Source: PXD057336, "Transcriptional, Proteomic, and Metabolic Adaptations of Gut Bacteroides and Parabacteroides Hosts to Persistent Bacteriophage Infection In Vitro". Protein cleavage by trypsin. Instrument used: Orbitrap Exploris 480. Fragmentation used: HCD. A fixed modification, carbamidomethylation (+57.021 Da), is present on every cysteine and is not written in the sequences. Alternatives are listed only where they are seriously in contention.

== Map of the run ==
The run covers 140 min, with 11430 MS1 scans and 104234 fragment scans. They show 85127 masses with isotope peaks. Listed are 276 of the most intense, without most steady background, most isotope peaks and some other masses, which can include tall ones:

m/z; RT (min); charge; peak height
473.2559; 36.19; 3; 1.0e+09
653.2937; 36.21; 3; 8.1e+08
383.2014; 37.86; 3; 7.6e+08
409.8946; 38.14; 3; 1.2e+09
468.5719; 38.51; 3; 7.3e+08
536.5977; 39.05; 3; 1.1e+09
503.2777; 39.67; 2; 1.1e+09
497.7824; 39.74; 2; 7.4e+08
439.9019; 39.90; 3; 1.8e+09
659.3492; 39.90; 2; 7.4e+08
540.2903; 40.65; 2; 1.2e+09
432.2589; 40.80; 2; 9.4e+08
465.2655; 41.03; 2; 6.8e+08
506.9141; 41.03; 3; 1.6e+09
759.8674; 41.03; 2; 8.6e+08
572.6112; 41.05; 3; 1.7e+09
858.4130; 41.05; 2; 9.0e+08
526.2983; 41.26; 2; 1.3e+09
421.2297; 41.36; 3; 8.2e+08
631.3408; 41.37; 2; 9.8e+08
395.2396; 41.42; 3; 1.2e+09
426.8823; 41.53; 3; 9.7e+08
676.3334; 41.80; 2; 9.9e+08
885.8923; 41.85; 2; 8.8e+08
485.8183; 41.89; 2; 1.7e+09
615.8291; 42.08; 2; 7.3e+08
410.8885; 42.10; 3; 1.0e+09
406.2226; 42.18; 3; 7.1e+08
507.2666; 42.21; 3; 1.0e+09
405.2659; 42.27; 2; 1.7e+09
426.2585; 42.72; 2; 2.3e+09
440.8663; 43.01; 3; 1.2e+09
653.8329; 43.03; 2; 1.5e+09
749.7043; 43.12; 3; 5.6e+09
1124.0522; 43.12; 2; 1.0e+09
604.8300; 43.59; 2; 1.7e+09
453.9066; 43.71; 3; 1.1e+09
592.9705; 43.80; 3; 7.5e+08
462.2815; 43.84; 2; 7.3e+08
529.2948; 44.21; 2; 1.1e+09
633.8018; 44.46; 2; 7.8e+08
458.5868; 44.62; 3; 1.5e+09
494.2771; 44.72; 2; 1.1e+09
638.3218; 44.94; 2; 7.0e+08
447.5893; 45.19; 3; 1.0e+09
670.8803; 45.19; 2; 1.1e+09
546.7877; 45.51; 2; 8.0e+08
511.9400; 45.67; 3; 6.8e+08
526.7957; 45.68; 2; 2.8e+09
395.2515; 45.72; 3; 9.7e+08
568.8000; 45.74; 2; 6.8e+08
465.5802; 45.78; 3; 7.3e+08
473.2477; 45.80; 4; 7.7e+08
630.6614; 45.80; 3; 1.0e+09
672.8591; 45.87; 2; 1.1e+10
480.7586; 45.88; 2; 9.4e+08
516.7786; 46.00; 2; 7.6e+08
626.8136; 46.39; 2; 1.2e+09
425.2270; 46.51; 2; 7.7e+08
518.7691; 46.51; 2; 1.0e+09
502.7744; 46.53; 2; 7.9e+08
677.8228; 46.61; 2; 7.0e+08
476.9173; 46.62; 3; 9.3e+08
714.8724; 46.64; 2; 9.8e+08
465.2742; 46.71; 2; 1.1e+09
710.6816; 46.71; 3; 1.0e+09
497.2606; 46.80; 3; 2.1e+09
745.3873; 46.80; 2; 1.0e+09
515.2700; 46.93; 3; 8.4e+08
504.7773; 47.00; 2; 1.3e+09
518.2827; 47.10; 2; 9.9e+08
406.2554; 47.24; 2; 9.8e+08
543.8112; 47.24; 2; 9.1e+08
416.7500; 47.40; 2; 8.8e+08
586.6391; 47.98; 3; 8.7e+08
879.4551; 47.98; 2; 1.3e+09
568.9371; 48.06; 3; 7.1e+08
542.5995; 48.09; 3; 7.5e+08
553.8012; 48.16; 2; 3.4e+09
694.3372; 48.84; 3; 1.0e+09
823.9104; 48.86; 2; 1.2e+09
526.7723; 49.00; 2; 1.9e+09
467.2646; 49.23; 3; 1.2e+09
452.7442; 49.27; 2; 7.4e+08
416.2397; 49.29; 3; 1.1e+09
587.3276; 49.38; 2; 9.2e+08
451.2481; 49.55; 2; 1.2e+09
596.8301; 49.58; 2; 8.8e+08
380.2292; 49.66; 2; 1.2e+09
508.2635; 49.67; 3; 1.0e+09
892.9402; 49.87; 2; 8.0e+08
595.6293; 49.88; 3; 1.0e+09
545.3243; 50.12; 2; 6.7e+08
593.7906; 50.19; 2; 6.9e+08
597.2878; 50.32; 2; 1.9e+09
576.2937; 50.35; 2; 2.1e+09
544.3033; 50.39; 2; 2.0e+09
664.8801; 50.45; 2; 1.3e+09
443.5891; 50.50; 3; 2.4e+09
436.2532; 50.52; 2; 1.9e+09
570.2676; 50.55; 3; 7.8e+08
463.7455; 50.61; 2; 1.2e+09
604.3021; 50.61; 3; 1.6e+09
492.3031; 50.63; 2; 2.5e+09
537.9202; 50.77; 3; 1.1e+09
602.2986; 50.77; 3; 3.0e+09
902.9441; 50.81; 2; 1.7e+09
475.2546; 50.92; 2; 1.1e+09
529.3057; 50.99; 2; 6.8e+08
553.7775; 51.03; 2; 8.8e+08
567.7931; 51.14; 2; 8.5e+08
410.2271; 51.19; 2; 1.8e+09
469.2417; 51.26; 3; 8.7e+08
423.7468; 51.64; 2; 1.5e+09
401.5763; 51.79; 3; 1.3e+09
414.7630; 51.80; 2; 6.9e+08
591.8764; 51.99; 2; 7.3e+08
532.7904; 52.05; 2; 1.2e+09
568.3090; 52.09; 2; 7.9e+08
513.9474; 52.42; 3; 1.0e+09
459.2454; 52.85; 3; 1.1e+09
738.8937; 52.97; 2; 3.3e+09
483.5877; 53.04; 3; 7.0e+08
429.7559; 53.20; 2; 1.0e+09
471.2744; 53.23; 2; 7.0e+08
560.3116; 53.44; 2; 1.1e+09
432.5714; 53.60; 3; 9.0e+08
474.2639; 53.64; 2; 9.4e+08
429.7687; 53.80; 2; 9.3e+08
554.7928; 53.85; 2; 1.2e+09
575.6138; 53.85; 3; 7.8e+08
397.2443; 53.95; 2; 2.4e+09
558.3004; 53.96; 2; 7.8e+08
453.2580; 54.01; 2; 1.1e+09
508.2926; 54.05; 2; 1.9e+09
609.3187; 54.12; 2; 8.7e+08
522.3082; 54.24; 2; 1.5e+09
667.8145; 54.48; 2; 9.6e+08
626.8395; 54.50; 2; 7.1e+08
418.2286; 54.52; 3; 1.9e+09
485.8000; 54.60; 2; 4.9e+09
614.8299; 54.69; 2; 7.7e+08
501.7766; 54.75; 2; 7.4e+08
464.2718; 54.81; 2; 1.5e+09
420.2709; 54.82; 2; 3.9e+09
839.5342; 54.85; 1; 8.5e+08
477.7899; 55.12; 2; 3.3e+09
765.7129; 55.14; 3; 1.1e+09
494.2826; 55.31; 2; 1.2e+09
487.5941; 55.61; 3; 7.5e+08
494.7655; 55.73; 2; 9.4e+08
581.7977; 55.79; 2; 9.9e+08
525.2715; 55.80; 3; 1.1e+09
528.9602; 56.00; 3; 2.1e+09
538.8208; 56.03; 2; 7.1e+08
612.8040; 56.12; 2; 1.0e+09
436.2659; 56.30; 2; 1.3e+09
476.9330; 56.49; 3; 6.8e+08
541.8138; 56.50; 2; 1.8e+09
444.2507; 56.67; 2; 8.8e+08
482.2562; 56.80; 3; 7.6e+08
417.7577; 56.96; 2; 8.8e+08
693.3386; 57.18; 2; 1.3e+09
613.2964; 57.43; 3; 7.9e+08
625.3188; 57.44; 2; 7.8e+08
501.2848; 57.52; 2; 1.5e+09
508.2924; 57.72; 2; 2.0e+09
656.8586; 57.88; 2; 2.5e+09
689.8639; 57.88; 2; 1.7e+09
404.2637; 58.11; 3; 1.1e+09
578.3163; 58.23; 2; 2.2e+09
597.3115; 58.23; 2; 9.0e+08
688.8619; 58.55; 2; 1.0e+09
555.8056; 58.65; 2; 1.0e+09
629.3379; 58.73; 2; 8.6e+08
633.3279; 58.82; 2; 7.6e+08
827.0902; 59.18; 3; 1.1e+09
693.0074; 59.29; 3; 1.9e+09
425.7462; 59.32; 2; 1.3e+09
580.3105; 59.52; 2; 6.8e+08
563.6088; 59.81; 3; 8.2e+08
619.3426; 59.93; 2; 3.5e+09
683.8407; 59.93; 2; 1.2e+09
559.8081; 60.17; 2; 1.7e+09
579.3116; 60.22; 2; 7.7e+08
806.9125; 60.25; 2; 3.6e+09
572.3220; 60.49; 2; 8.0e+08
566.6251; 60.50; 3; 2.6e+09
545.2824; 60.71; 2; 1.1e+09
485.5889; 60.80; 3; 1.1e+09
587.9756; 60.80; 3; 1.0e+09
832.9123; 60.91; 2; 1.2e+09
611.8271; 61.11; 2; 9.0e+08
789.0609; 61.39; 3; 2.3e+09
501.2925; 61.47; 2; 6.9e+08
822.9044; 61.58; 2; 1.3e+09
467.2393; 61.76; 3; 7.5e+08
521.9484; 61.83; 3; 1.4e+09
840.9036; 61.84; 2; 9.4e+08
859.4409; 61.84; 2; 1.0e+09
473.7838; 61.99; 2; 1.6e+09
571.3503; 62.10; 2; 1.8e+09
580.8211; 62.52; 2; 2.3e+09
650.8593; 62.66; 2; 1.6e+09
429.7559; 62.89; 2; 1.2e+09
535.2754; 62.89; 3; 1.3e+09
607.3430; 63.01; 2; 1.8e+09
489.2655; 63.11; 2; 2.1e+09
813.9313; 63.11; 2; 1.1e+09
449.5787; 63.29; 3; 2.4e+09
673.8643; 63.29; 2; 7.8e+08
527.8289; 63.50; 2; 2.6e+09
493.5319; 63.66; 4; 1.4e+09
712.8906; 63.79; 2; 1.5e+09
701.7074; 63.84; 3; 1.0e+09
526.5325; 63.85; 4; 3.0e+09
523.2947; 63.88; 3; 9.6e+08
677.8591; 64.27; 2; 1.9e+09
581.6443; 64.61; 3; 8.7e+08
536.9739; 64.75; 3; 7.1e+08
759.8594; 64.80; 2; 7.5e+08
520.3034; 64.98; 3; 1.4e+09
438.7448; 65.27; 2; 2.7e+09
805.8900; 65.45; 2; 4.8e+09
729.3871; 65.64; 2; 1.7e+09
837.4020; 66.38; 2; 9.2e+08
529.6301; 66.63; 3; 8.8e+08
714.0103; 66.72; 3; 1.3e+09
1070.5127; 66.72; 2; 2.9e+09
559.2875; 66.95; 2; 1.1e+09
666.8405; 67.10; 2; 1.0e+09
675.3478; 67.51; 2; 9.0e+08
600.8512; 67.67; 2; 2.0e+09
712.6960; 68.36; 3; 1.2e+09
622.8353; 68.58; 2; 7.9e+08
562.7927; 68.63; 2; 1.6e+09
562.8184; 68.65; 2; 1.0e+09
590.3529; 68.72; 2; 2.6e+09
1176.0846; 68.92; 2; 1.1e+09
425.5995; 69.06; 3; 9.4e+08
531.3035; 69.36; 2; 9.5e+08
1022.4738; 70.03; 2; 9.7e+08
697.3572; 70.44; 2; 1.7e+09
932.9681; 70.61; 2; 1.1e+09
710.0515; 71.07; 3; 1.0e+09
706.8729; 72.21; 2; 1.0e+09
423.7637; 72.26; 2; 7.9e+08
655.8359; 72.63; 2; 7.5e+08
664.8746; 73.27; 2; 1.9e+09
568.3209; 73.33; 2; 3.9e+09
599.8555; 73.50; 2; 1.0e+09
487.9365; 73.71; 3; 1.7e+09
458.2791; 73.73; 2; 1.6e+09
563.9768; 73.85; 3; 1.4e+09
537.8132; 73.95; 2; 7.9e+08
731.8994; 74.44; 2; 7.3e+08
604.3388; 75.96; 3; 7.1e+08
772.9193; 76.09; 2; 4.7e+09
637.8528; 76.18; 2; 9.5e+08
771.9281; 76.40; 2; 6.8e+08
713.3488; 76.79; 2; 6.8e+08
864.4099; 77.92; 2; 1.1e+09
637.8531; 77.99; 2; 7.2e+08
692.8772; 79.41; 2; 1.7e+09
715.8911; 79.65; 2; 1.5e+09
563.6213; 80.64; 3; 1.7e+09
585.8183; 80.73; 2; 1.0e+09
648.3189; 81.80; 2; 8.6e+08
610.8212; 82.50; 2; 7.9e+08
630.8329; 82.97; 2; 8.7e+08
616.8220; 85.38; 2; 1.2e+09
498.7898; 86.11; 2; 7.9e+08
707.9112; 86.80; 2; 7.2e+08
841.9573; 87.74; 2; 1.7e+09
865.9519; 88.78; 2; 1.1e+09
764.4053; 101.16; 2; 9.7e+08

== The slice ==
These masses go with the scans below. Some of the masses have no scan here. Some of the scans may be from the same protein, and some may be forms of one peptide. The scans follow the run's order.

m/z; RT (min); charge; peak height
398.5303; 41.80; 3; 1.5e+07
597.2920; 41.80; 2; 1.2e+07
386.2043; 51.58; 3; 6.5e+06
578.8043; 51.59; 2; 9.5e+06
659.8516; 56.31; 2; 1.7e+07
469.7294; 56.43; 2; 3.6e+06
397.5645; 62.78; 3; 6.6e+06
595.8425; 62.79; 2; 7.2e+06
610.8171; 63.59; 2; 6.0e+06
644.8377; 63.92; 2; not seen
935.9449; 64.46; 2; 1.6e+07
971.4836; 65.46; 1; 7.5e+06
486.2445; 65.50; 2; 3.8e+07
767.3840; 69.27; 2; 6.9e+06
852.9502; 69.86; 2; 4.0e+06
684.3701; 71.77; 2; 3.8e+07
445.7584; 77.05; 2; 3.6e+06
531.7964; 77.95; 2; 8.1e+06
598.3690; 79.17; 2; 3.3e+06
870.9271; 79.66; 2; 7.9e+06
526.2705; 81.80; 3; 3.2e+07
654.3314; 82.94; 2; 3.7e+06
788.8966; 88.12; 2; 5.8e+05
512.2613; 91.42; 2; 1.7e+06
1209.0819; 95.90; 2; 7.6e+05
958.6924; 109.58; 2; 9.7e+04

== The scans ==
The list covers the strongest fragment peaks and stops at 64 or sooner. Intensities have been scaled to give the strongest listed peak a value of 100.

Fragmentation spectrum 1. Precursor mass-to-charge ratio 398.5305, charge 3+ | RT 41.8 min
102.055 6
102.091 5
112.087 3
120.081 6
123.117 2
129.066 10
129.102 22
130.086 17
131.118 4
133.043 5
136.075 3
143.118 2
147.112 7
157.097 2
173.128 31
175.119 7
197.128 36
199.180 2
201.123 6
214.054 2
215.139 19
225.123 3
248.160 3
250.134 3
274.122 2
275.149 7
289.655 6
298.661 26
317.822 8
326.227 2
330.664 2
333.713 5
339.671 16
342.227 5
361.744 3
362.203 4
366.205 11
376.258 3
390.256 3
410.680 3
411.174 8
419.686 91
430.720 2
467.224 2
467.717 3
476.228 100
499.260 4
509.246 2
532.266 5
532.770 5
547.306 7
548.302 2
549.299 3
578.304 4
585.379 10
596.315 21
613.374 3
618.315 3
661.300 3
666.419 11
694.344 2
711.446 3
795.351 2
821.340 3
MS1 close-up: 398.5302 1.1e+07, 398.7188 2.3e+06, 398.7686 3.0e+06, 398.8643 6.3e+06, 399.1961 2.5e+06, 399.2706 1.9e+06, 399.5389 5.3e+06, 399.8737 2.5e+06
Peak annotations:
mz,ion
175.119,y1+ +R
275.149,y4++ +SMR
339.671,y5++ +E
419.686,y6++ +C
476.228,y7++ +L
317.822,y7+++
532.770,y8++ +I
532.266,y4-NH3+
330.664,y5-H2O++
821.340,y6-NH3+
410.680,y6-H2O++
411.174,y6-NH3++
467.224,y7-H2O++
467.717,y7-NH3++
225.123,b2-H2O+
102.055,a1+
215.139,a2+
274.122,int(LC)
112.087,R-NH3 immonium
133.043,C(cam) immonium
Peptide call: EILCESMRR
How sure: 99%

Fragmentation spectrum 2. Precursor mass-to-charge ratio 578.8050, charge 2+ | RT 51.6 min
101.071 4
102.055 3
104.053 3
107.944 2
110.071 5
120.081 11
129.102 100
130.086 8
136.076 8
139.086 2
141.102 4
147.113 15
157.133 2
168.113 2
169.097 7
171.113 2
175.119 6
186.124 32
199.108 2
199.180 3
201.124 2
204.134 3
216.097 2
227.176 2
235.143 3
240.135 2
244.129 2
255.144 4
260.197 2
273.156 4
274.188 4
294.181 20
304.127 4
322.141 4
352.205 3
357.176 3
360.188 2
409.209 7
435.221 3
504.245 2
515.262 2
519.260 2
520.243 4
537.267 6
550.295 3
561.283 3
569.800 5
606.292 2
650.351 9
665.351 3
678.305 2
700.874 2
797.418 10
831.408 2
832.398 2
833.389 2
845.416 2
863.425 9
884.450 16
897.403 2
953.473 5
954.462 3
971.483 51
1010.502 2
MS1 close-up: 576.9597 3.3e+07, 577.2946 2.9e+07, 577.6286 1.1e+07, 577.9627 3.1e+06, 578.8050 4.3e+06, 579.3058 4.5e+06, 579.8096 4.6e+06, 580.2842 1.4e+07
Peak annotations:
mz,ion
147.113,y1+ +K
294.181,y2+ +F
409.209,y3+ +D
537.267,y4+ +Q
650.351,y5+ +L
797.418,y6+ +F
884.450,y7+ +S
971.483,y8+ +S
550.295,y9++ +K
186.124,b2+ +GK
273.156,b3+ +S
360.188,b4+ +S
863.425,b8+
1010.502,b9+ +F
129.102,y1-H2O+
130.086,y1-NH3+
519.260,y4-H2O+
520.243,y4-NH3+
953.473,y8-H2O+
954.462,y8-NH3+
168.113,b2-H2O+
169.097,b2-NH3+
255.144,b3-H2O+
845.416,b8-H2O+
569.800,precursor-H2O++
304.127,int(SSF-H2O)
322.141,int(SSF)
357.176,int(LQD)
435.221,int(SSFL)
504.245,int(FLQD)
101.071,Q immonium
120.081,F immonium
Peptide call: GKSSFLQDFK
How sure: 99%

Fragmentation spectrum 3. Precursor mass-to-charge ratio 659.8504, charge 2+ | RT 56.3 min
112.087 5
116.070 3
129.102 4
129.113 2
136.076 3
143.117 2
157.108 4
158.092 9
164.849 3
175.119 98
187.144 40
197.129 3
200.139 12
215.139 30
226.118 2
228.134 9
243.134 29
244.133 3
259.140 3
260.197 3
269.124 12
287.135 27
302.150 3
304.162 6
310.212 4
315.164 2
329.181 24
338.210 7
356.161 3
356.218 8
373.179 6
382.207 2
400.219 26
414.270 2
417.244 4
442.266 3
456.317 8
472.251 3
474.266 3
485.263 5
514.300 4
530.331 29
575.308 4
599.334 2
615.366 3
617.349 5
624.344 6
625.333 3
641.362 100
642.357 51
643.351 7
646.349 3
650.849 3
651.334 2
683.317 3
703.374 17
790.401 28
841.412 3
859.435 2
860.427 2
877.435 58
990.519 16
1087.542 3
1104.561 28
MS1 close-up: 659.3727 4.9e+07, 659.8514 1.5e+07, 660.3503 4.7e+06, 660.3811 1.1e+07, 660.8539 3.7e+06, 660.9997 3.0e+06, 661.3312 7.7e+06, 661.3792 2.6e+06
Peak annotations:
mz,ion
175.119,y1+ +R
304.162,y2+ +E
417.244,y3+ +I
474.266,y4+ +G
575.308,y5+ +T
646.349,y6+ +A
703.374,y7+ +G
790.401,y8+ +S
877.435,y9+ +S
990.519,y10+ +L
1104.561,y11+ +N
215.139,b2+ +TL
329.181,b3+ +N
442.266,b4+ +L
157.108,y1-H2O+
158.092,y1-NH3+
287.135,y2-NH3+
400.219,y3-NH3+
315.164,y6-NH3++
1087.542,y11-NH3+
197.129,b2-H2O+
187.144,a2+
414.270,a4+
650.849,precursor-H2O++
651.334,precursor-NH3++
200.139,int(LN-CO)
228.134,int(LN)
243.134,int(IE)
112.087,R-NH3 immonium
129.113,R immonium
Peptide call: TLNLSSGATGIER
How sure: 99%

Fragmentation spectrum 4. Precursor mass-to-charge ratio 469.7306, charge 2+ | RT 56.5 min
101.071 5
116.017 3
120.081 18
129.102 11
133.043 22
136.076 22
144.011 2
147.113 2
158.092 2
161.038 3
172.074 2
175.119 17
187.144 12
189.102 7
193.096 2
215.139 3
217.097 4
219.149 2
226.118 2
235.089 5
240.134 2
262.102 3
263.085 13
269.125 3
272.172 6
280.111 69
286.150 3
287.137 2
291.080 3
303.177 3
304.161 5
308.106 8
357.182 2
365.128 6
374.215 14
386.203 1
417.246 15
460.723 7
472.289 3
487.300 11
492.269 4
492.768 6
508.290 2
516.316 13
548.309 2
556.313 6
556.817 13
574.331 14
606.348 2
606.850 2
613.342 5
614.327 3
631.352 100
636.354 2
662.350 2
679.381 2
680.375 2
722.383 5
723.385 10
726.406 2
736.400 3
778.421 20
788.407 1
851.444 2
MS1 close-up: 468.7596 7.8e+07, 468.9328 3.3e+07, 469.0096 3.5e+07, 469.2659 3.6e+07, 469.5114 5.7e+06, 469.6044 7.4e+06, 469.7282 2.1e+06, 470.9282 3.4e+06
Peak annotations:
mz,ion
175.119,y1+ +R
303.177,y2+ +Q
374.215,y3+ +A
487.300,y4+ +L
574.331,y5+ +S
631.352,y6+ +G
778.421,y7+ +F
308.106,b2+ +CF
365.128,b3+ +G
158.092,y1-NH3+
286.150,y2-NH3+
613.342,y6-H2O+
614.327,y6-NH3+
133.043,a1+
280.111,a2+
460.723,precursor-H2O++
101.071,Q immonium
120.081,F immonium
Peptide call: CFGSLAQR
How sure: 99%

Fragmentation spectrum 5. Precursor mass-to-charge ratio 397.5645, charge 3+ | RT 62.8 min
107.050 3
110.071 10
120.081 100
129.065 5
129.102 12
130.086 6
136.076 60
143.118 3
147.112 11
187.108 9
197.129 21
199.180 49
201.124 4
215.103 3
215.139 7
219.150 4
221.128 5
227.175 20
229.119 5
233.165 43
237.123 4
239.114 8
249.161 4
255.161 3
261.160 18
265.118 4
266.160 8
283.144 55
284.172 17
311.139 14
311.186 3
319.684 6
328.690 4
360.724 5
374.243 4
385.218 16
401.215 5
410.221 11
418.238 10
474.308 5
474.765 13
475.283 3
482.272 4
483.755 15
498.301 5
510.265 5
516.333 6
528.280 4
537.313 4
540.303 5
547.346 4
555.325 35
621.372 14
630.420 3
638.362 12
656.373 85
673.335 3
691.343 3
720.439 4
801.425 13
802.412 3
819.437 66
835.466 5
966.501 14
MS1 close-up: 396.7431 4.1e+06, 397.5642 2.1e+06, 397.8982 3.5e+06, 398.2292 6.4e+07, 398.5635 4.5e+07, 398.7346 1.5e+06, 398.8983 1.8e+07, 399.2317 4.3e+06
Peak annotations:
mz,ion
147.112,y1+ +K
474.308,y4+ +AQK
621.372,y5+ +F
311.186,y5++
720.439,y6+ +V
360.724,y6++
835.466,y7+ +D
418.238,y7++
129.102,y1-H2O+
130.086,y1-NH3+
215.139,a2+
120.081,F immonium
Peptide call: EILDVFAQKK
How sure: 99%
Likely also present: ILFYTGLTHK (3+), giving b2+ 227.175, y2+ 284.172, b3+ 374.243, y3+ 385.218, y4+ 498.301, y5+ 555.325, y6+ 656.373, y7+ 819.437, y8+ 966.501

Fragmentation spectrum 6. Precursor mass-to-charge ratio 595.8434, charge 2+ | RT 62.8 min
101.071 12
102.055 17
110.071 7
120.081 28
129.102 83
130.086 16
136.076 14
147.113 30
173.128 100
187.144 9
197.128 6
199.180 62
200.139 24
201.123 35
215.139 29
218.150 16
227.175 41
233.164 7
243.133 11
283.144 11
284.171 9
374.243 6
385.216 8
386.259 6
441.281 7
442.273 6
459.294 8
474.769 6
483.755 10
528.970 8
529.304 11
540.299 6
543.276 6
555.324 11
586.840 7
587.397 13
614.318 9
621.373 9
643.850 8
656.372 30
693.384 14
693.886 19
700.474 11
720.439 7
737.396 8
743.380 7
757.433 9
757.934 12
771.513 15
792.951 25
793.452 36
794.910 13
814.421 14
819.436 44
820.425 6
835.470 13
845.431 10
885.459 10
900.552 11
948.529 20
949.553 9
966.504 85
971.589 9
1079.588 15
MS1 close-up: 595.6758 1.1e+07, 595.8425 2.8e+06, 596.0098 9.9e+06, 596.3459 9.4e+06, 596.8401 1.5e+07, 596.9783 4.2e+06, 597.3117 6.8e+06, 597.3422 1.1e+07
Same neutral mass as scan 5, in a different charge state and at about the same time. Recurring here: scan 5's y1+, y5+, y6+ and y7+.
Peak annotations:
mz,ion
147.113,y1+ +K
621.373,y5+
720.439,y6+ +V
835.470,y7+ +D
243.133,b2+ +EI
129.102,y1-H2O+
130.086,y1-NH3+
102.055,a1+
215.139,a2+
586.840,precursor-H2O++
101.071,Q immonium
120.081,F immonium
Peptide call: EILDVFAQKK
How sure: 90%
Likely also present: ILFYTGLTHK (2+), giving b2+ 227.175, y2+ 284.171, b3+ 374.243, y3+ 385.216, y5+ 555.324, y6+ 656.372, y7+ 819.436, y8+ 966.504, y9+ 1079.588

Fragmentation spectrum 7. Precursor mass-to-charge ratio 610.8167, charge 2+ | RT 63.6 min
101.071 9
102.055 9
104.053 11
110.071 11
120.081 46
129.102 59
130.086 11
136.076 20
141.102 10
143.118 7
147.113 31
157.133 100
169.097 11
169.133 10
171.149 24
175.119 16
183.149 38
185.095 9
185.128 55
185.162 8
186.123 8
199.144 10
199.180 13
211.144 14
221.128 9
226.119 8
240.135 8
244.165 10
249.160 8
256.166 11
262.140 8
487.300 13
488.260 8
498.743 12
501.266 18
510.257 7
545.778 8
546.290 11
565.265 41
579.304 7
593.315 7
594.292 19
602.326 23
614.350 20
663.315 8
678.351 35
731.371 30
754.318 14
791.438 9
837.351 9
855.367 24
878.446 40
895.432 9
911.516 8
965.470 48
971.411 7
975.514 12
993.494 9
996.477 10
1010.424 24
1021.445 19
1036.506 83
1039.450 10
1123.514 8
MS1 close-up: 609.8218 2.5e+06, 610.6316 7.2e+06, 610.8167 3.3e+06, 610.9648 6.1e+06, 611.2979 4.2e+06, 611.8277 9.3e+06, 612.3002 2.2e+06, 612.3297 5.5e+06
Peak annotations:
mz,ion
175.119,y1+ +R
487.300,y4+ +QLA
602.326,y5+ +D
731.371,y6+ +E
878.446,y7+ +F
965.470,y8+ +S
1036.506,y9+ +A
185.128,b2+ +AI
256.166,b3+ +A
157.133,a2+
101.071,Q immonium
102.055,E immonium
120.081,F immonium
Peptide call: AIASFEDQLAR
How sure: 99%
Likely also present: VVEHECTPSILGM[Oxidation]VDK (3+), giving y1+ 147.113, b2+ 199.144, y2+ 262.140, y5+ 565.265, b5+ 594.292, y6+ 678.351, b6+ 754.318, y7+ 791.438, b7+ 855.367, y9+ 975.514, b9+ 1039.450

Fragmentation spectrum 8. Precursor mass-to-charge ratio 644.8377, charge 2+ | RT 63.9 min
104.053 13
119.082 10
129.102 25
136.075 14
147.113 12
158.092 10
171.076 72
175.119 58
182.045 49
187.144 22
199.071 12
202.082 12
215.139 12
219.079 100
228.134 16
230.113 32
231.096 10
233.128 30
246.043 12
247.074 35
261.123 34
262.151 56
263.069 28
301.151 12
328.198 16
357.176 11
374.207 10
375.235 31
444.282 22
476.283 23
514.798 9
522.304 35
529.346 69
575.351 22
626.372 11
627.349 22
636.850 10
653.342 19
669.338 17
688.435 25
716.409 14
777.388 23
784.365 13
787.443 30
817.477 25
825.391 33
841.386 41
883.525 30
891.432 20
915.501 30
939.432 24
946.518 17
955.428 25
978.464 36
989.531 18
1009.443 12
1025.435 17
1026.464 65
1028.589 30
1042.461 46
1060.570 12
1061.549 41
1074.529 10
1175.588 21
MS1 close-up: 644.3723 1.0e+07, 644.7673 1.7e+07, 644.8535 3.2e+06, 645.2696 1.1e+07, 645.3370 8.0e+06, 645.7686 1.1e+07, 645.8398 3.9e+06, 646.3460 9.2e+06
Peak annotations:
mz,ion
175.119,y1+ +R
262.151,y2+ +S
375.235,y3+ +I
476.283,y4+ +T
575.351,y5+ +V
688.435,y6+ +L
817.477,y7+ +E
946.518,y8+ +E
1061.549,y9+ +D
1175.588,y10+ +N
228.134,b2+ +IN
158.092,y1-NH3+
Peptide call: INDEELVTISR
How sure: 90%
Likely also present: DMSNGDM[Oxidation]FLSR (2+), giving b2+ 247.074, y4+ 522.304, y5+ 669.338, y6+ 784.365, y7+ 841.386, y8+ 955.428, y9+ 1042.461

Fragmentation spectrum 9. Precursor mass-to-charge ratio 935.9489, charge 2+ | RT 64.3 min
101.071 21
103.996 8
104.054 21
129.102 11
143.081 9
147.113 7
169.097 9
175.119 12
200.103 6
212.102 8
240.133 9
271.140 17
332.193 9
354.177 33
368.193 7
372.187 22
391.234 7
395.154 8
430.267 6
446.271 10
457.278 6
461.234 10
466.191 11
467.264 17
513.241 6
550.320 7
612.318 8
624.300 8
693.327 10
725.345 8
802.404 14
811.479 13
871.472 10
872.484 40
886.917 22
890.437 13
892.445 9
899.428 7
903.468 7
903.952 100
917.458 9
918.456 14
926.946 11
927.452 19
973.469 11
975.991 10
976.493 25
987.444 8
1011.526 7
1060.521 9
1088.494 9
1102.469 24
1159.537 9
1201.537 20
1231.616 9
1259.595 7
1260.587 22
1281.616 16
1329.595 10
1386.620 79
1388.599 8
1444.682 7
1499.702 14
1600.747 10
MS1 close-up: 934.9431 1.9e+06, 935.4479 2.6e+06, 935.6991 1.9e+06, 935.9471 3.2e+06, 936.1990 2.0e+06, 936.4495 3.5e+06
Peak annotations:
mz,ion
147.113,y1+ +K
332.193,y3+ +GQ
461.234,y4+ +E
624.300,y5+ +Y
725.345,y6+ +T
987.444,y8+ +DF
1102.469,y9+ +D
1201.537,y10+ +V
1329.595,y11+ +Q
1386.620,y12+ +G
1499.702,y13+ +I
1600.747,y14+ +T
143.081,b2+ +AA
271.140,b3+ +Q
372.187,b4+ +T
129.102,y1-H2O+
354.177,b4-H2O+
467.264,b5-H2O+
926.946,precursor-H2O++
101.071,Q immonium
927.452,precursor-H2O++ M+1
Peptide call: AAQTIGQVDDFTYEGQK
How sure: 99%

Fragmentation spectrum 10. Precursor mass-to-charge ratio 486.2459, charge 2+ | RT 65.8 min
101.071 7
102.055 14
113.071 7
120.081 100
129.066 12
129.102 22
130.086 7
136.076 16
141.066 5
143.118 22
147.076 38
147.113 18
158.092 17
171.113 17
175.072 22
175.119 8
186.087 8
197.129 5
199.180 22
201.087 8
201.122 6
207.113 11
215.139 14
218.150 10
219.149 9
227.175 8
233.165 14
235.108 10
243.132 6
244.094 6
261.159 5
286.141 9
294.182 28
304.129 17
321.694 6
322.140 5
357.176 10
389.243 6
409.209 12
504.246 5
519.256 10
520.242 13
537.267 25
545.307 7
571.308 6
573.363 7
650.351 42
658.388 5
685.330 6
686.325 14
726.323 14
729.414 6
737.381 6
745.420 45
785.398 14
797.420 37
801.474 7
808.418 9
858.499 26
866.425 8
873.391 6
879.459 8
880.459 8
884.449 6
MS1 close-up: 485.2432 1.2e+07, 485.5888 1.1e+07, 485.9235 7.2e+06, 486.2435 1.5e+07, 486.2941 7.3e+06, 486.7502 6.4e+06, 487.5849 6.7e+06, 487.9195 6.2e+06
Against scan 2, this peptide measures about 185.12 Da lighter. Shared peaks include that scan's y1+, y2+, y3+, y4+, y5+, y6+ and y7+. Moved by the same mass: that scan's b4+ to 175.072 (b2+ here).
Peak annotations:
mz,ion
147.113,y1+ +K
294.182,y2+ +F
409.209,y3+ +D
537.267,y4+ +Q
650.351,y5+ +L
797.420,y6+ +F
884.449,y7+ +S
175.072,b2+ +SS
322.140,b3+ +F
129.102,y1-H2O+
130.086,y1-NH3+
519.256,y4-H2O+
520.242,y4-NH3+
304.129,b3-H2O+
147.076,a2+
207.113,int(SF-CO)
233.165,int(FL-CO)
235.108,int(SF)
244.094,int(QD)
261.159,int(FL)
357.176,int(LQD)
504.246,int(FLQD)
101.071,Q immonium
120.081,F immonium
Peptide call: SSFLQDFK
How sure: 99%
Likely also present: LGDIAIIEK (2+), giving b2+ 171.113, b3+ 286.141, y3+ 389.243, y5+ 573.363, y7+ 801.474, y8+ 858.499

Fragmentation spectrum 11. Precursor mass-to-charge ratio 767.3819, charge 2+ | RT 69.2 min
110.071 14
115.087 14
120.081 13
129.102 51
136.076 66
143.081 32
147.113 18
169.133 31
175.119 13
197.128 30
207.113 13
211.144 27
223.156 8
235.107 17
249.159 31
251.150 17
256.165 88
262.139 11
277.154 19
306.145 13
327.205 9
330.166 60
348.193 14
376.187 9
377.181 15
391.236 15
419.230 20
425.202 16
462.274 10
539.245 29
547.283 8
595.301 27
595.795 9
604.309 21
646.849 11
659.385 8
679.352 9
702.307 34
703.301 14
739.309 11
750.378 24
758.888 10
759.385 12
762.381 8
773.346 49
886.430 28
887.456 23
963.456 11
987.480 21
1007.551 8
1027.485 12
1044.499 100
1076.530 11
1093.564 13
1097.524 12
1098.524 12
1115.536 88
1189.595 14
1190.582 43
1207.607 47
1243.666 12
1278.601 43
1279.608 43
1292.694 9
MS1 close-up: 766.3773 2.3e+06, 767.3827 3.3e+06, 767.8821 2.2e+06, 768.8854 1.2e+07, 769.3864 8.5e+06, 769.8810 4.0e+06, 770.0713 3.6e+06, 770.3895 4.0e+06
Peak annotations:
mz,ion
147.113,y1+ +K
262.139,y2+ +D
425.202,y3+ +Y
539.245,y4+ +N
702.307,y5+ +Y
773.346,y6+ +A
886.430,y7+ +L
987.480,y8+ +T
1044.499,y9+ +G
1115.536,y10+ +A
1278.601,y11+ +Y
143.081,b2+ +AA
256.165,b3+ +L
419.230,b4+ +Y
547.283,b6+ +AG
129.102,y1-H2O+
1097.524,y10-H2O+
115.087,a2+
391.236,a4+
207.113,int(YA-CO)
235.107,int(YA)
249.159,int(LY-CO)
277.154,int(LY)
348.193,int(ALY)
136.076,Y immonium
1098.524,y10-H2O+ M+1
1279.608,y11+ M+1
Peptide call: AALYAGTLAYNYDK
How sure: 99%

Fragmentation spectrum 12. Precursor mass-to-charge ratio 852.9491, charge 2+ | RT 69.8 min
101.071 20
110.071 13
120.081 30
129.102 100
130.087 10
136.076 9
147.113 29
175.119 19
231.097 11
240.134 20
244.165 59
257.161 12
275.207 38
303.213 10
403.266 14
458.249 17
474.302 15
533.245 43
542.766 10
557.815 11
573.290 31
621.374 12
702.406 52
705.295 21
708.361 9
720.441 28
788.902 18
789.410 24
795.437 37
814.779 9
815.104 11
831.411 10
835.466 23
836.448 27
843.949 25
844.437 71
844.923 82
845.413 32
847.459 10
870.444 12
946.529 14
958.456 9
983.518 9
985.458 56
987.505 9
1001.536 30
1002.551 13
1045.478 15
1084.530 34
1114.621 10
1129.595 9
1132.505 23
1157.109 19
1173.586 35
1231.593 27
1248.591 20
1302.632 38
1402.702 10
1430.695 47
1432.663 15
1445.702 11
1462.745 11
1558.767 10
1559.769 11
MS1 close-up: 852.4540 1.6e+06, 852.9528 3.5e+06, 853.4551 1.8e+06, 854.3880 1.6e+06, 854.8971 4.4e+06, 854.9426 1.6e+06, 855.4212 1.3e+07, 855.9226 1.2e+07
Against scan 6, this peptide measures about 514.21 Da heavier. Shared peaks include that scan's y1+, y5+, y6+ and y7+.
Peak annotations:
mz,ion
147.113,y1+ +K
275.207,y2+ +K
403.266,y3+ +Q
474.302,y4+ +A
621.374,y5+ +F
720.441,y6+ +V
835.466,y7+ +D
702.406,y12++
795.437,y14++ +AD
985.458,b9+
1084.530,b10+ +V
542.766,b10++
1231.593,b11+ +F
1302.632,b12+ +A
1430.695,b13+ +Q
129.102,y1-H2O+
130.087,y1-NH3+
1402.702,a13+
843.949,precursor-H2O++
844.437,precursor-NH3++
257.161,int(QK)
101.071,Q immonium
120.081,F immonium
Peptide call: DADGREILDVFAQKK
How sure: 99%

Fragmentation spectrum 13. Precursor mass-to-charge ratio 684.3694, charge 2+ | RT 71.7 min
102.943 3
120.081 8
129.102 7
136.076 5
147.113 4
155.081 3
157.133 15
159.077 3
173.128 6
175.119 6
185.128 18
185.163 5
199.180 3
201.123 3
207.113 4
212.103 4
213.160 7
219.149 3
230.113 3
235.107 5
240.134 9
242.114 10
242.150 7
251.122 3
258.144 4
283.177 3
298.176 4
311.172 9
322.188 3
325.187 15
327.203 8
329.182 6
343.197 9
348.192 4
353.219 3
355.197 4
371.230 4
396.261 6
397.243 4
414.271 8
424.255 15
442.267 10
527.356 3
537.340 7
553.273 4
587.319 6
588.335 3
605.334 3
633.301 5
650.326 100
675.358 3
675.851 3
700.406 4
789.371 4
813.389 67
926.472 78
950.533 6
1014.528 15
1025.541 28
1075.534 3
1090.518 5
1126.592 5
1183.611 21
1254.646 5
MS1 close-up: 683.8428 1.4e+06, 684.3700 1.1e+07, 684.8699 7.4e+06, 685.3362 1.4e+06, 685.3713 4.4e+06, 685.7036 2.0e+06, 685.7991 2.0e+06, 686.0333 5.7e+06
Peak annotations:
mz,ion
175.119,y1+ +R
322.188,y2+ +F
553.273,y5+ +GSS
650.326,y6+ +P
813.389,y7+ +Y
926.472,y8+ +L
1025.541,y9+ +V
1126.592,y10+ +T
1183.611,y11+ +G
1254.646,y12+ +A
185.128,b2+ +LA
242.150,b3+ +G
343.197,b4+ +T
442.267,b5+ +V
633.301,y6-NH3+
325.187,b4-H2O+
424.255,b5-H2O+
537.340,b6-H2O+
700.406,b7-H2O+
157.133,a2+
414.271,a5+
675.358,precursor-H2O++
675.851,precursor-NH3++
155.081,int(PG)
159.077,int(GT)
173.128,int(TV-CO)
185.163,int(VL-CO)
201.123,int(TV)
207.113,int(SF-CO)
212.103,int(AGT-H2O)
213.160,int(VL)
230.113,int(AGT)
235.107,int(SF)
240.134,int(GTV-H2O)
242.114,int(PGS)
258.144,int(GTV)
329.182,int(AGTV)
371.230,int(GTVL)
120.081,F immonium
136.076,Y immonium
Peptide call: LAGTVLYPGSSFR
How sure: 99%

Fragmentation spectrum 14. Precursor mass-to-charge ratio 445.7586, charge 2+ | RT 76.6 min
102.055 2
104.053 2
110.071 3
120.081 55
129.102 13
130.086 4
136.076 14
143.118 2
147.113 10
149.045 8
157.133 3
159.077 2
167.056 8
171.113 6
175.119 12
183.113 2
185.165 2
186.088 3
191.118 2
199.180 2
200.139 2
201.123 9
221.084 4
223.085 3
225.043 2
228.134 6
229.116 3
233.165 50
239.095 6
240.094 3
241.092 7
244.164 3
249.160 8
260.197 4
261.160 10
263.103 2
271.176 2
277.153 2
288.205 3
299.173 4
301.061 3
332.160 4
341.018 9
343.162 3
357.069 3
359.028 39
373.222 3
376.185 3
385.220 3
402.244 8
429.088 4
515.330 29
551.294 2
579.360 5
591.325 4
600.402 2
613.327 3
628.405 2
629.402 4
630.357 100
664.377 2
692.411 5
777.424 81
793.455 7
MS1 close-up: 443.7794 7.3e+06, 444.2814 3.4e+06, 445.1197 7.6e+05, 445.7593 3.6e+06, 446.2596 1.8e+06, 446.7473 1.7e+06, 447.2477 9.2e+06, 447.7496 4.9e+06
Peak annotations:
mz,ion
175.119,y1+ +R
288.205,y2+ +L
402.244,y3+ +N
515.330,y4+ +I
630.357,y5+ +D
777.424,y6+ +F
261.160,b2+ +IF
376.185,b3+ +D
271.176,y2-NH3+
385.220,y3-NH3+
613.327,y5-NH3+
233.165,a2+
200.139,int(IN-CO)
228.134,int(IN)
263.103,int(FD)
343.162,int(DIN)
120.081,F immonium
Peptide call: IFDINLR
How sure: 98%

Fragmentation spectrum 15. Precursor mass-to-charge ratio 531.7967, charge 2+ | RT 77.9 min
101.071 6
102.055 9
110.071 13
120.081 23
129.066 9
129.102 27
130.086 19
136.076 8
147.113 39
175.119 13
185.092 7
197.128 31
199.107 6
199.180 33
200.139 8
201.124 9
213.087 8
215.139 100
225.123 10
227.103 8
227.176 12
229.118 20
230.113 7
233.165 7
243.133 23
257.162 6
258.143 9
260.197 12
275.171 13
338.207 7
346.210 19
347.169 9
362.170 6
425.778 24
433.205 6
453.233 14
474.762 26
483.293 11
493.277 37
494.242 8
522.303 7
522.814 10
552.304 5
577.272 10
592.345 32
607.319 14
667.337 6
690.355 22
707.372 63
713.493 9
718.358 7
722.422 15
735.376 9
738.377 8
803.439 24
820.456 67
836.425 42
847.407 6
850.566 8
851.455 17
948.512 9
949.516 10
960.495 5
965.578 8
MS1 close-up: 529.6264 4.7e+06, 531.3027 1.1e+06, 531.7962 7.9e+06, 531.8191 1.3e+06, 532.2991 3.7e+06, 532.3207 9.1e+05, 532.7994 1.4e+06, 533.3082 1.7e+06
Compared with scan 5, this peptide measures about 128.09 Da lighter. The peaks in common include that scan's y1+. Moved by the same mass: that scan's y4+ to 346.210 (y3+ here), y5+ to 493.277 (y4+ here), y6+ to 592.345 (y5+ here), y7+ to 707.372 (y6+ here).
Peak annotations:
mz,ion
147.113,y1+ +K
275.171,y2+ +Q
346.210,y3+ +A
493.277,y4+ +F
592.345,y5+ +V
707.372,y6+ +D
820.456,y7+ +L
243.133,b2+ +EI
129.102,y1-H2O+
130.086,y1-NH3+
257.162,y2-H2O+
258.143,y2-NH3+
225.123,b2-H2O+
338.207,b3-H2O+
453.233,b4-H2O+
552.304,b5-H2O+
102.055,a1+
215.139,a2+
201.124,int(LD-CO)
229.118,int(LD)
362.170,int(DVF)
433.205,int(DVFA)
101.071,Q immonium
120.081,F immonium
Peptide call: EILDVFAQK
How sure: 99%
Likely also present: LITQLFGDR (2+), giving y1+ 175.119, b2+ 227.176, y3+ 347.169, y5+ 607.319, y6+ 735.376, y7+ 836.425, y8+ 949.516

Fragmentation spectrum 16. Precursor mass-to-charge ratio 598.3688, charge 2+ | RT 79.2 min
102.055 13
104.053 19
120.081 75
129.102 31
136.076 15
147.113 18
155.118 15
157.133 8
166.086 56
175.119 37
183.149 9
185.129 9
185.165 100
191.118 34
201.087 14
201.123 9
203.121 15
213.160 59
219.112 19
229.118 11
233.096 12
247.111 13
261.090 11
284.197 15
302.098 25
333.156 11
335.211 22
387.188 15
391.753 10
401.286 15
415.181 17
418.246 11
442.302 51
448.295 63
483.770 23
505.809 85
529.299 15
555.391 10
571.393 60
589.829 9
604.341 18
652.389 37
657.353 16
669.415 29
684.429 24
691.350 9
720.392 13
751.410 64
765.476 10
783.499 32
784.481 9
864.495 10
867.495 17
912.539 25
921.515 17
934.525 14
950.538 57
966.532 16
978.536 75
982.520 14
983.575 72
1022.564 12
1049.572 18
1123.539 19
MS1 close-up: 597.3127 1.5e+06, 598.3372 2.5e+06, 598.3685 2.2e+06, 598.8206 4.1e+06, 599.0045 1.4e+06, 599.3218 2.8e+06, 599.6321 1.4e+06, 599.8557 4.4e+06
Peak annotations:
mz,ion
147.113,y1+ +K
442.302,y4+ +PVV
555.391,y5+ +I
684.429,y6+ +E
783.499,y7+ +V
912.539,y8+ +E
983.575,y9+ +A
213.160,b2+ +VL
284.197,b3+ +A
129.102,y1-H2O+
185.165,a2+
102.055,E immonium
Peptide call: VLAEVEIPVVK
How sure: 99%
Likely also present: FAGGIFTNLTR (2+), giving y1+ 175.119, b2+ 219.112, b4+ 333.156, y5+ 604.341, y6+ 751.410, y7+ 864.495, y8+ 921.515, y9+ 978.536, y10+ 1049.572

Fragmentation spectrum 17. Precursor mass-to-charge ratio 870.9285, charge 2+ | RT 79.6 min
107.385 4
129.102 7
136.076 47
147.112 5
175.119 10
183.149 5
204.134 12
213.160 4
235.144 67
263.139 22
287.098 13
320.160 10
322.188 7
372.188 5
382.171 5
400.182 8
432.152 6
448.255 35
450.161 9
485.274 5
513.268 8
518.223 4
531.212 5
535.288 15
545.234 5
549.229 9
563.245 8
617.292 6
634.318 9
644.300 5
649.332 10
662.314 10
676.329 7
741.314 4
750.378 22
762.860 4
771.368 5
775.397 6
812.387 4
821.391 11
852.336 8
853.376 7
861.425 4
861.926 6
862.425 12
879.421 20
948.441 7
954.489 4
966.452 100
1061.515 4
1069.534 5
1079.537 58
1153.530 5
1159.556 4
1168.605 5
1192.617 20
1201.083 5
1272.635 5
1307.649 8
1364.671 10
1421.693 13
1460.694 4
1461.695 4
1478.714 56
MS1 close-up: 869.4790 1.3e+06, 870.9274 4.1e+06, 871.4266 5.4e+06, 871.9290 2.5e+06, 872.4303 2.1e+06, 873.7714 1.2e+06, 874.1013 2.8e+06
Peak annotations:
mz,ion
147.112,y1+ +K
204.134,y2+ +G
448.255,y4+ +PF
535.288,y5+ +S
649.332,y6+ +N
750.378,y7+ +T
879.421,y8+ +E
966.452,y9+ +S
1079.537,y10+ +L
1192.617,y11+ +L
1307.649,y12+ +D
1364.671,y13+ +G
1421.693,y14+ +G
1478.714,y15+ +G
821.391,y16++ +Y
263.139,b2+ +VY
320.160,b3+ +G
549.229,b6+ +GGD
662.314,b7+ +L
775.397,b8+ +L
862.425,b9+ +S
129.102,y1-H2O+
948.441,y9-H2O+
1460.694,y15-H2O+
1461.695,y15-NH3+
812.387,y16-H2O++
644.300,b7-H2O+
235.144,a2+
634.318,a7+
861.926,precursor-H2O++
287.098,int(GGGD)
400.182,int(TNSP)
136.076,Y immonium
Peptide call: VYGGGDLLSETNSPFGK
How sure: 99%

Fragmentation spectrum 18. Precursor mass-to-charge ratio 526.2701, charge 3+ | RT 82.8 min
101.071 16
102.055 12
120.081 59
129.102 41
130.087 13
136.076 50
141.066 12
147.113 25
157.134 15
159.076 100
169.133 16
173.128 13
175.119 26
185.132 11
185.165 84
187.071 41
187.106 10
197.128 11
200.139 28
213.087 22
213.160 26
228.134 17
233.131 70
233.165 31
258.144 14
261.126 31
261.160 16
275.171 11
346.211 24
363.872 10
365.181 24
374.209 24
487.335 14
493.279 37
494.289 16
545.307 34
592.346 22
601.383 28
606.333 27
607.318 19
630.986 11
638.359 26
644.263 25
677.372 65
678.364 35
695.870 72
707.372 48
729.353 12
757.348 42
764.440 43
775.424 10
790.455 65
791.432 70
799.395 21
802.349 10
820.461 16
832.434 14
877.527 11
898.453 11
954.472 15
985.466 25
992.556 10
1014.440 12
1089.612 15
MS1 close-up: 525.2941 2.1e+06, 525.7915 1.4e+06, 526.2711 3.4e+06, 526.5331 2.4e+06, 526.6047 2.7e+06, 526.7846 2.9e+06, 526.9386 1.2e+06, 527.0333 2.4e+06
Relative to scan 12, this peptide measures about 128.10 Da lighter. Recurring here: that scan's b9+ and y1+. Moved by the same mass: scan 12's y3+ to 275.171 (y2+ here), y4+ to 346.211 (y3+ here), y5+ to 493.279 (y4+ here), y6+ to 592.346 (y5+ here), y7+ to 707.372 (y6+ here).
Peak annotations:
mz,ion
147.113,y1+ +K
275.171,y2+ +Q
346.211,y3+ +A
493.279,y4+ +F
592.346,y5+ +V
707.372,y6+ +D
820.461,y7+ +L
638.359,y11++
695.870,y12++ +D
187.071,b2+ +DA
644.263,b6+
757.348,b7+ +I
985.466,b9+ +LD
129.102,y1-H2O+
130.087,y1-NH3+
258.144,y2-NH3+
159.076,a2+
729.353,a7+
101.071,Q immonium
102.055,E immonium
120.081,F immonium
Peptide call: DADGREILDVFAQK
How sure: 99%
Likely also present: VINLDKDSEPDIYNAIKR (4+), giving y1+ 175.119, b2+ 213.160, y4+ 487.335, y5+ 601.383, y6+ 764.440, y7+ 877.527, y8+ 992.556, y9+ 1089.612

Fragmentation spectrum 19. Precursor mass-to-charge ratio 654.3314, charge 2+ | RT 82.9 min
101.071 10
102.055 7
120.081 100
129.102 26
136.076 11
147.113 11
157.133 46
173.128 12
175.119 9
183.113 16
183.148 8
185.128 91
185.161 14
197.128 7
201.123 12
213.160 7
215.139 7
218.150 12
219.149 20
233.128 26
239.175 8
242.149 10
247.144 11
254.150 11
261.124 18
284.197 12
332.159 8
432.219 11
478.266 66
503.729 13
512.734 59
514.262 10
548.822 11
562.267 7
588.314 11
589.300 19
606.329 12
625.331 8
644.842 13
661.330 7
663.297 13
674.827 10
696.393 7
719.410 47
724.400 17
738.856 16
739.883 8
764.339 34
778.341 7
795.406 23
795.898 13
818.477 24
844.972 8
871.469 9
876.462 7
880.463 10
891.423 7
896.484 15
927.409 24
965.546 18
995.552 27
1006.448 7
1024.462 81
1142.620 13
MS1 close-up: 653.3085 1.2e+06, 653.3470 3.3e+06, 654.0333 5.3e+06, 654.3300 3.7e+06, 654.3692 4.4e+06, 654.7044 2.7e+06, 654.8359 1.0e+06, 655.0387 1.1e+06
Peak annotations: nothing assigned
Peptide call: no reliable match

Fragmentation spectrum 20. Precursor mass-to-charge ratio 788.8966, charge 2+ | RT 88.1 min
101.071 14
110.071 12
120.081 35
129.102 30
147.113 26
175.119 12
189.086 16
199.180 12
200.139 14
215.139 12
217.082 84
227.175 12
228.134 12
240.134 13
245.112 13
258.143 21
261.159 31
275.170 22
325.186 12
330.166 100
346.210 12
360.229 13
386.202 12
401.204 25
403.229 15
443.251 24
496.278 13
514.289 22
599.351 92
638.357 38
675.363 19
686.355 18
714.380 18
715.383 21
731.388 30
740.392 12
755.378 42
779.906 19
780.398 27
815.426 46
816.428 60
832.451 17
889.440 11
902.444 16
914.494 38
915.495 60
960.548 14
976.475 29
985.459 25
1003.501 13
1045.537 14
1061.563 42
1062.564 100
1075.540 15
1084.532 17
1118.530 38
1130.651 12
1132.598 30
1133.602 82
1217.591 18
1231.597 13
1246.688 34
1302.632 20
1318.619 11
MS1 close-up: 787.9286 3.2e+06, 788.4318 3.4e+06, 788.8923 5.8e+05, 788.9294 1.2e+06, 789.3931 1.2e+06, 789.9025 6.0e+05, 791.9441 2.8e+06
The same neutral mass as scan 18, at another charge, but 5 min later. Recurring here: that scan's b9+, y1+, y2+, y3+ and y11++.
Peak annotations:
mz,ion
147.113,y1+ +K
275.170,y2+ +Q
346.210,y3+ +A
638.357,y11++
731.388,y13++ +AD
985.459,b9+
1084.532,b10+ +V
1231.597,b11+ +F
1302.632,b12+ +A
129.102,y1-H2O+
258.143,y2-NH3+
101.071,Q immonium
120.081,F immonium
Peptide call: DADGREILDVFAQK
How sure: 90%
Likely also present: SEILAFVTDPVQQK (2+), giving b2+ 217.082, b3+ 330.166, y3+ 403.229, b4+ 443.251, b5+ 514.289, y5+ 599.351, y6+ 714.380, y7+ 815.426, y8+ 914.494, y9+ 1061.563, y10+ 1132.598

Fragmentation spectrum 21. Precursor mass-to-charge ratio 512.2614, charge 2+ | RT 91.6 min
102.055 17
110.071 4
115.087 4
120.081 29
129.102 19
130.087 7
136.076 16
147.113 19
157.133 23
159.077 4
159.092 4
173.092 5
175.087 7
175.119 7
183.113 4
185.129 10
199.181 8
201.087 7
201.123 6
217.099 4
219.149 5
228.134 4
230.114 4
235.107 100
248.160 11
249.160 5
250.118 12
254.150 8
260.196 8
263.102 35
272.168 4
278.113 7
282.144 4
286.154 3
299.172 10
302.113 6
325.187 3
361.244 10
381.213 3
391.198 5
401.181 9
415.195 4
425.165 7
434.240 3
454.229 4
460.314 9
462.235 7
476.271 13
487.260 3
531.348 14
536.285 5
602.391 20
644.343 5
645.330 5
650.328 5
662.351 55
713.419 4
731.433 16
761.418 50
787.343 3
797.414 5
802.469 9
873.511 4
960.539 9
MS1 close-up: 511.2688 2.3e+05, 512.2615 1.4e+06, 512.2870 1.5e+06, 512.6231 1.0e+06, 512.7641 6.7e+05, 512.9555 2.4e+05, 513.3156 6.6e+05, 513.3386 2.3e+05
Peak annotations:
mz,ion
147.113,y1+ +K
248.160,y2+ +T
361.244,y3+ +L
476.271,y4+ +D
662.351,y5+ +W
761.418,y6+ +V
381.213,y6++
263.102,b2+ +DF
129.102,y1-H2O+
130.087,y1-NH3+
644.343,y5-H2O+
645.330,y5-NH3+
235.107,a2+
286.154,int(VW)
302.113,int(WD)
401.181,int(VWD)
415.195,int(WDL)
120.081,F immonium
159.092,W immonium
Peptide call: DFVWDLTK
How sure: 99%
Likely also present: ALNYISAAEAASLIK (3+), giving b2+ 185.129, y2+ 260.196, b3+ 299.172, y4+ 460.314, b4+ 462.235, y5+ 531.348, y7+ 731.433, y8+ 802.469, y10+ 960.539

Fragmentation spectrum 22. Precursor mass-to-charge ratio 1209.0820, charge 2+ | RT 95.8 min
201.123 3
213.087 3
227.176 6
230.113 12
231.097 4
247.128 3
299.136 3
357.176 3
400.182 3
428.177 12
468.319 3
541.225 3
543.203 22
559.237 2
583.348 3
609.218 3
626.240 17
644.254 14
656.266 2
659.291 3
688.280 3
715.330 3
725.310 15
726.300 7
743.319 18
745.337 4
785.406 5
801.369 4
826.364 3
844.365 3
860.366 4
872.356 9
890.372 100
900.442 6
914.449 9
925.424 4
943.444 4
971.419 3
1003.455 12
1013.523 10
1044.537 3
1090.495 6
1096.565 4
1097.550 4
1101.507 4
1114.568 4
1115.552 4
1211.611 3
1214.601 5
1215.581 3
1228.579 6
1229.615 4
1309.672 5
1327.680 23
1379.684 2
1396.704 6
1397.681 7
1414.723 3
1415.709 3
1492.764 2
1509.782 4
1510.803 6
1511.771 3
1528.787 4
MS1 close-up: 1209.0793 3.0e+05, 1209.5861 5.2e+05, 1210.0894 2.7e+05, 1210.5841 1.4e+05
Peak annotations:
mz,ion
247.128,y2+ +VE
890.372,y8+
1003.455,y9+ +L
1090.495,y10+ +S
227.176,b2+ +II
468.319,b4+ +LQ
583.348,b5+ +D
785.406,b7+ +SD
914.449,b8+ +E
1013.523,b9+ +V
1114.568,b10+ +T
1327.680,b12+ +NV
1414.723,b13+ +S
688.280,y6-H2O+
872.356,y8-H2O+
1096.565,b10-H2O+
1097.550,b10-NH3+
1309.672,b12-H2O+
1396.704,b13-H2O+
1397.681,b13-NH3+
1509.782,b14-H2O+
201.123,int(VT)
299.136,int(PSN)
357.176,int(LQD)
428.177,int(PSNE)
543.203,int(PSNED)
644.254,int(PSNEDT)
Peptide call: IILQDSDEVTNVSLPSNEDTVE
How sure: 99%

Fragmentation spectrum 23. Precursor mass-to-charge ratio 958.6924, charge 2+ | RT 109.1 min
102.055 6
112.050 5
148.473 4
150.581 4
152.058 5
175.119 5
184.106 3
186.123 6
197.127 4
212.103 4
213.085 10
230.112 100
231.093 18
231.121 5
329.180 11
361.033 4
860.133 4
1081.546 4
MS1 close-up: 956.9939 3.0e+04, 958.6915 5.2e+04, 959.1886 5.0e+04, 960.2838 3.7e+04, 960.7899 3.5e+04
Peak annotations: nothing assigned
Peptide call: unidentified

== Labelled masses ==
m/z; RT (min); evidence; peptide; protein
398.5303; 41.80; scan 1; EILCESMRR; Carbohydrate kinase (A0AAQ0LRH4)
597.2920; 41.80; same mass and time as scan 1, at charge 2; EILCESMRR; Carbohydrate kinase (A0AAQ0LRH4)
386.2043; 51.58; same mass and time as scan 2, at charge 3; GKSSFLQDFK; mscL
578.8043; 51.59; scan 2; GKSSFLQDFK; mscL
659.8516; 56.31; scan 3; TLNLSSGATGIER; RagB/SusD family nutrient uptake outer membrane protein (A0AB37M7N8)
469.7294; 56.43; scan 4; CFGSLAQR; Carbohydrate kinase (A0AAQ0LRH4)
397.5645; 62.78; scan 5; EILDVFAQKK; Carbohydrate kinase (A0AAQ0LRH4)
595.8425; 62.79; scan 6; EILDVFAQKK; Carbohydrate kinase (A0AAQ0LRH4)
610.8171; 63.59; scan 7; AIASFEDQLAR; Aldo/keto reductase (A0A415N0L1)
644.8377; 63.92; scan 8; INDEELVTISR; Carbohydrate kinase (A0AAQ0LRH4)
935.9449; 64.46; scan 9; AAQTIGQVDDFTYEGQK; RagB/SusD family nutrient uptake outer membrane protein (A0AB37M7N8)
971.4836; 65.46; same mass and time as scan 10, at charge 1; SSFLQDFK; mscL
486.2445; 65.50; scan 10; SSFLQDFK; mscL
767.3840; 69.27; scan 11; AALYAGTLAYNYDK; RagB/SusD family nutrient uptake outer membrane protein (A0AB37M7N8)
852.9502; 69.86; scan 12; DADGREILDVFAQKK; Carbohydrate kinase (A0AAQ0LRH4)
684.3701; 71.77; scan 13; LAGTVLYPGSSFR; RagB/SusD family nutrient uptake outer membrane protein (A0AB37M7N8)
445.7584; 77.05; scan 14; IFDINLR; Carbohydrate kinase (A0AAQ0LRH4)
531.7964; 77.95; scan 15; EILDVFAQK; Carbohydrate kinase (A0AAQ0LRH4)
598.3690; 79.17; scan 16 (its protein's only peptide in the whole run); VLAEVEIPVVK; Pyruvate ferredoxin oxidoreductase (A0A3E4KR99) (rests on one peptide)
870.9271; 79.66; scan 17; VYGGGDLLSETNSPFGK; Aldo/keto reductase (A0A415N0L1)
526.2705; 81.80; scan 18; DADGREILDVFAQK; Carbohydrate kinase (A0AAQ0LRH4)
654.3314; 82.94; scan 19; unlabelled; -
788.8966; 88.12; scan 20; DADGREILDVFAQK; Carbohydrate kinase (A0AAQ0LRH4)
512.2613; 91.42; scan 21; DFVWDLTK; DUF262 domain-containing protein (A0AAQ0RTE5)
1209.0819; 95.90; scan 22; IILQDSDEVTNVSLPSNEDTVE; DUF262 domain-containing protein (A0AAQ0RTE5)
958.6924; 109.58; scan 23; unlabelled; -

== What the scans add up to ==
- Scans 1, 4, 5, 6, 8, 12, 14, 15, 18 and 20: 8 peptides of Carbohydrate kinase (DWX27_14120, A0AAQ0LRH4, Bacteroides intestinalis). These scans cover residues 49-63, 118-125, 149-155, 162-170 and 176-186 of its 295 residues.
- Scans 2 and 10: 2 peptides of Large-conductance mechanosensitive channel (mscL, A0A139LUZ3, Bacteroides intestinalis). These scans cover residues 5-14 of its 148 residues.
- Scans 3, 9, 11 and 13: 4 peptides of RagB/SusD family nutrient uptake outer membrane protein (DWZ32_19880, A0AB37M7N8, Bacteroides intestinalis). These scans cover residues 212-225, 230-242, 386-398 and 420-436 of its 646 residues.
- Scans 7 and 17: 2 peptides of Aldo/keto reductase (DWZ95_19005, A0A415N0L1, Bacteroides intestinalis). These scans cover residues 94-104 and 226-242 of its 382 residues.
- Scans 21 and 22: 2 peptides of DUF262 domain-containing protein (DWX27_07565, A0AAQ0RTE5, Bacteroides intestinalis). These scans cover residues 31-38 and 530-551 of its 551 residues.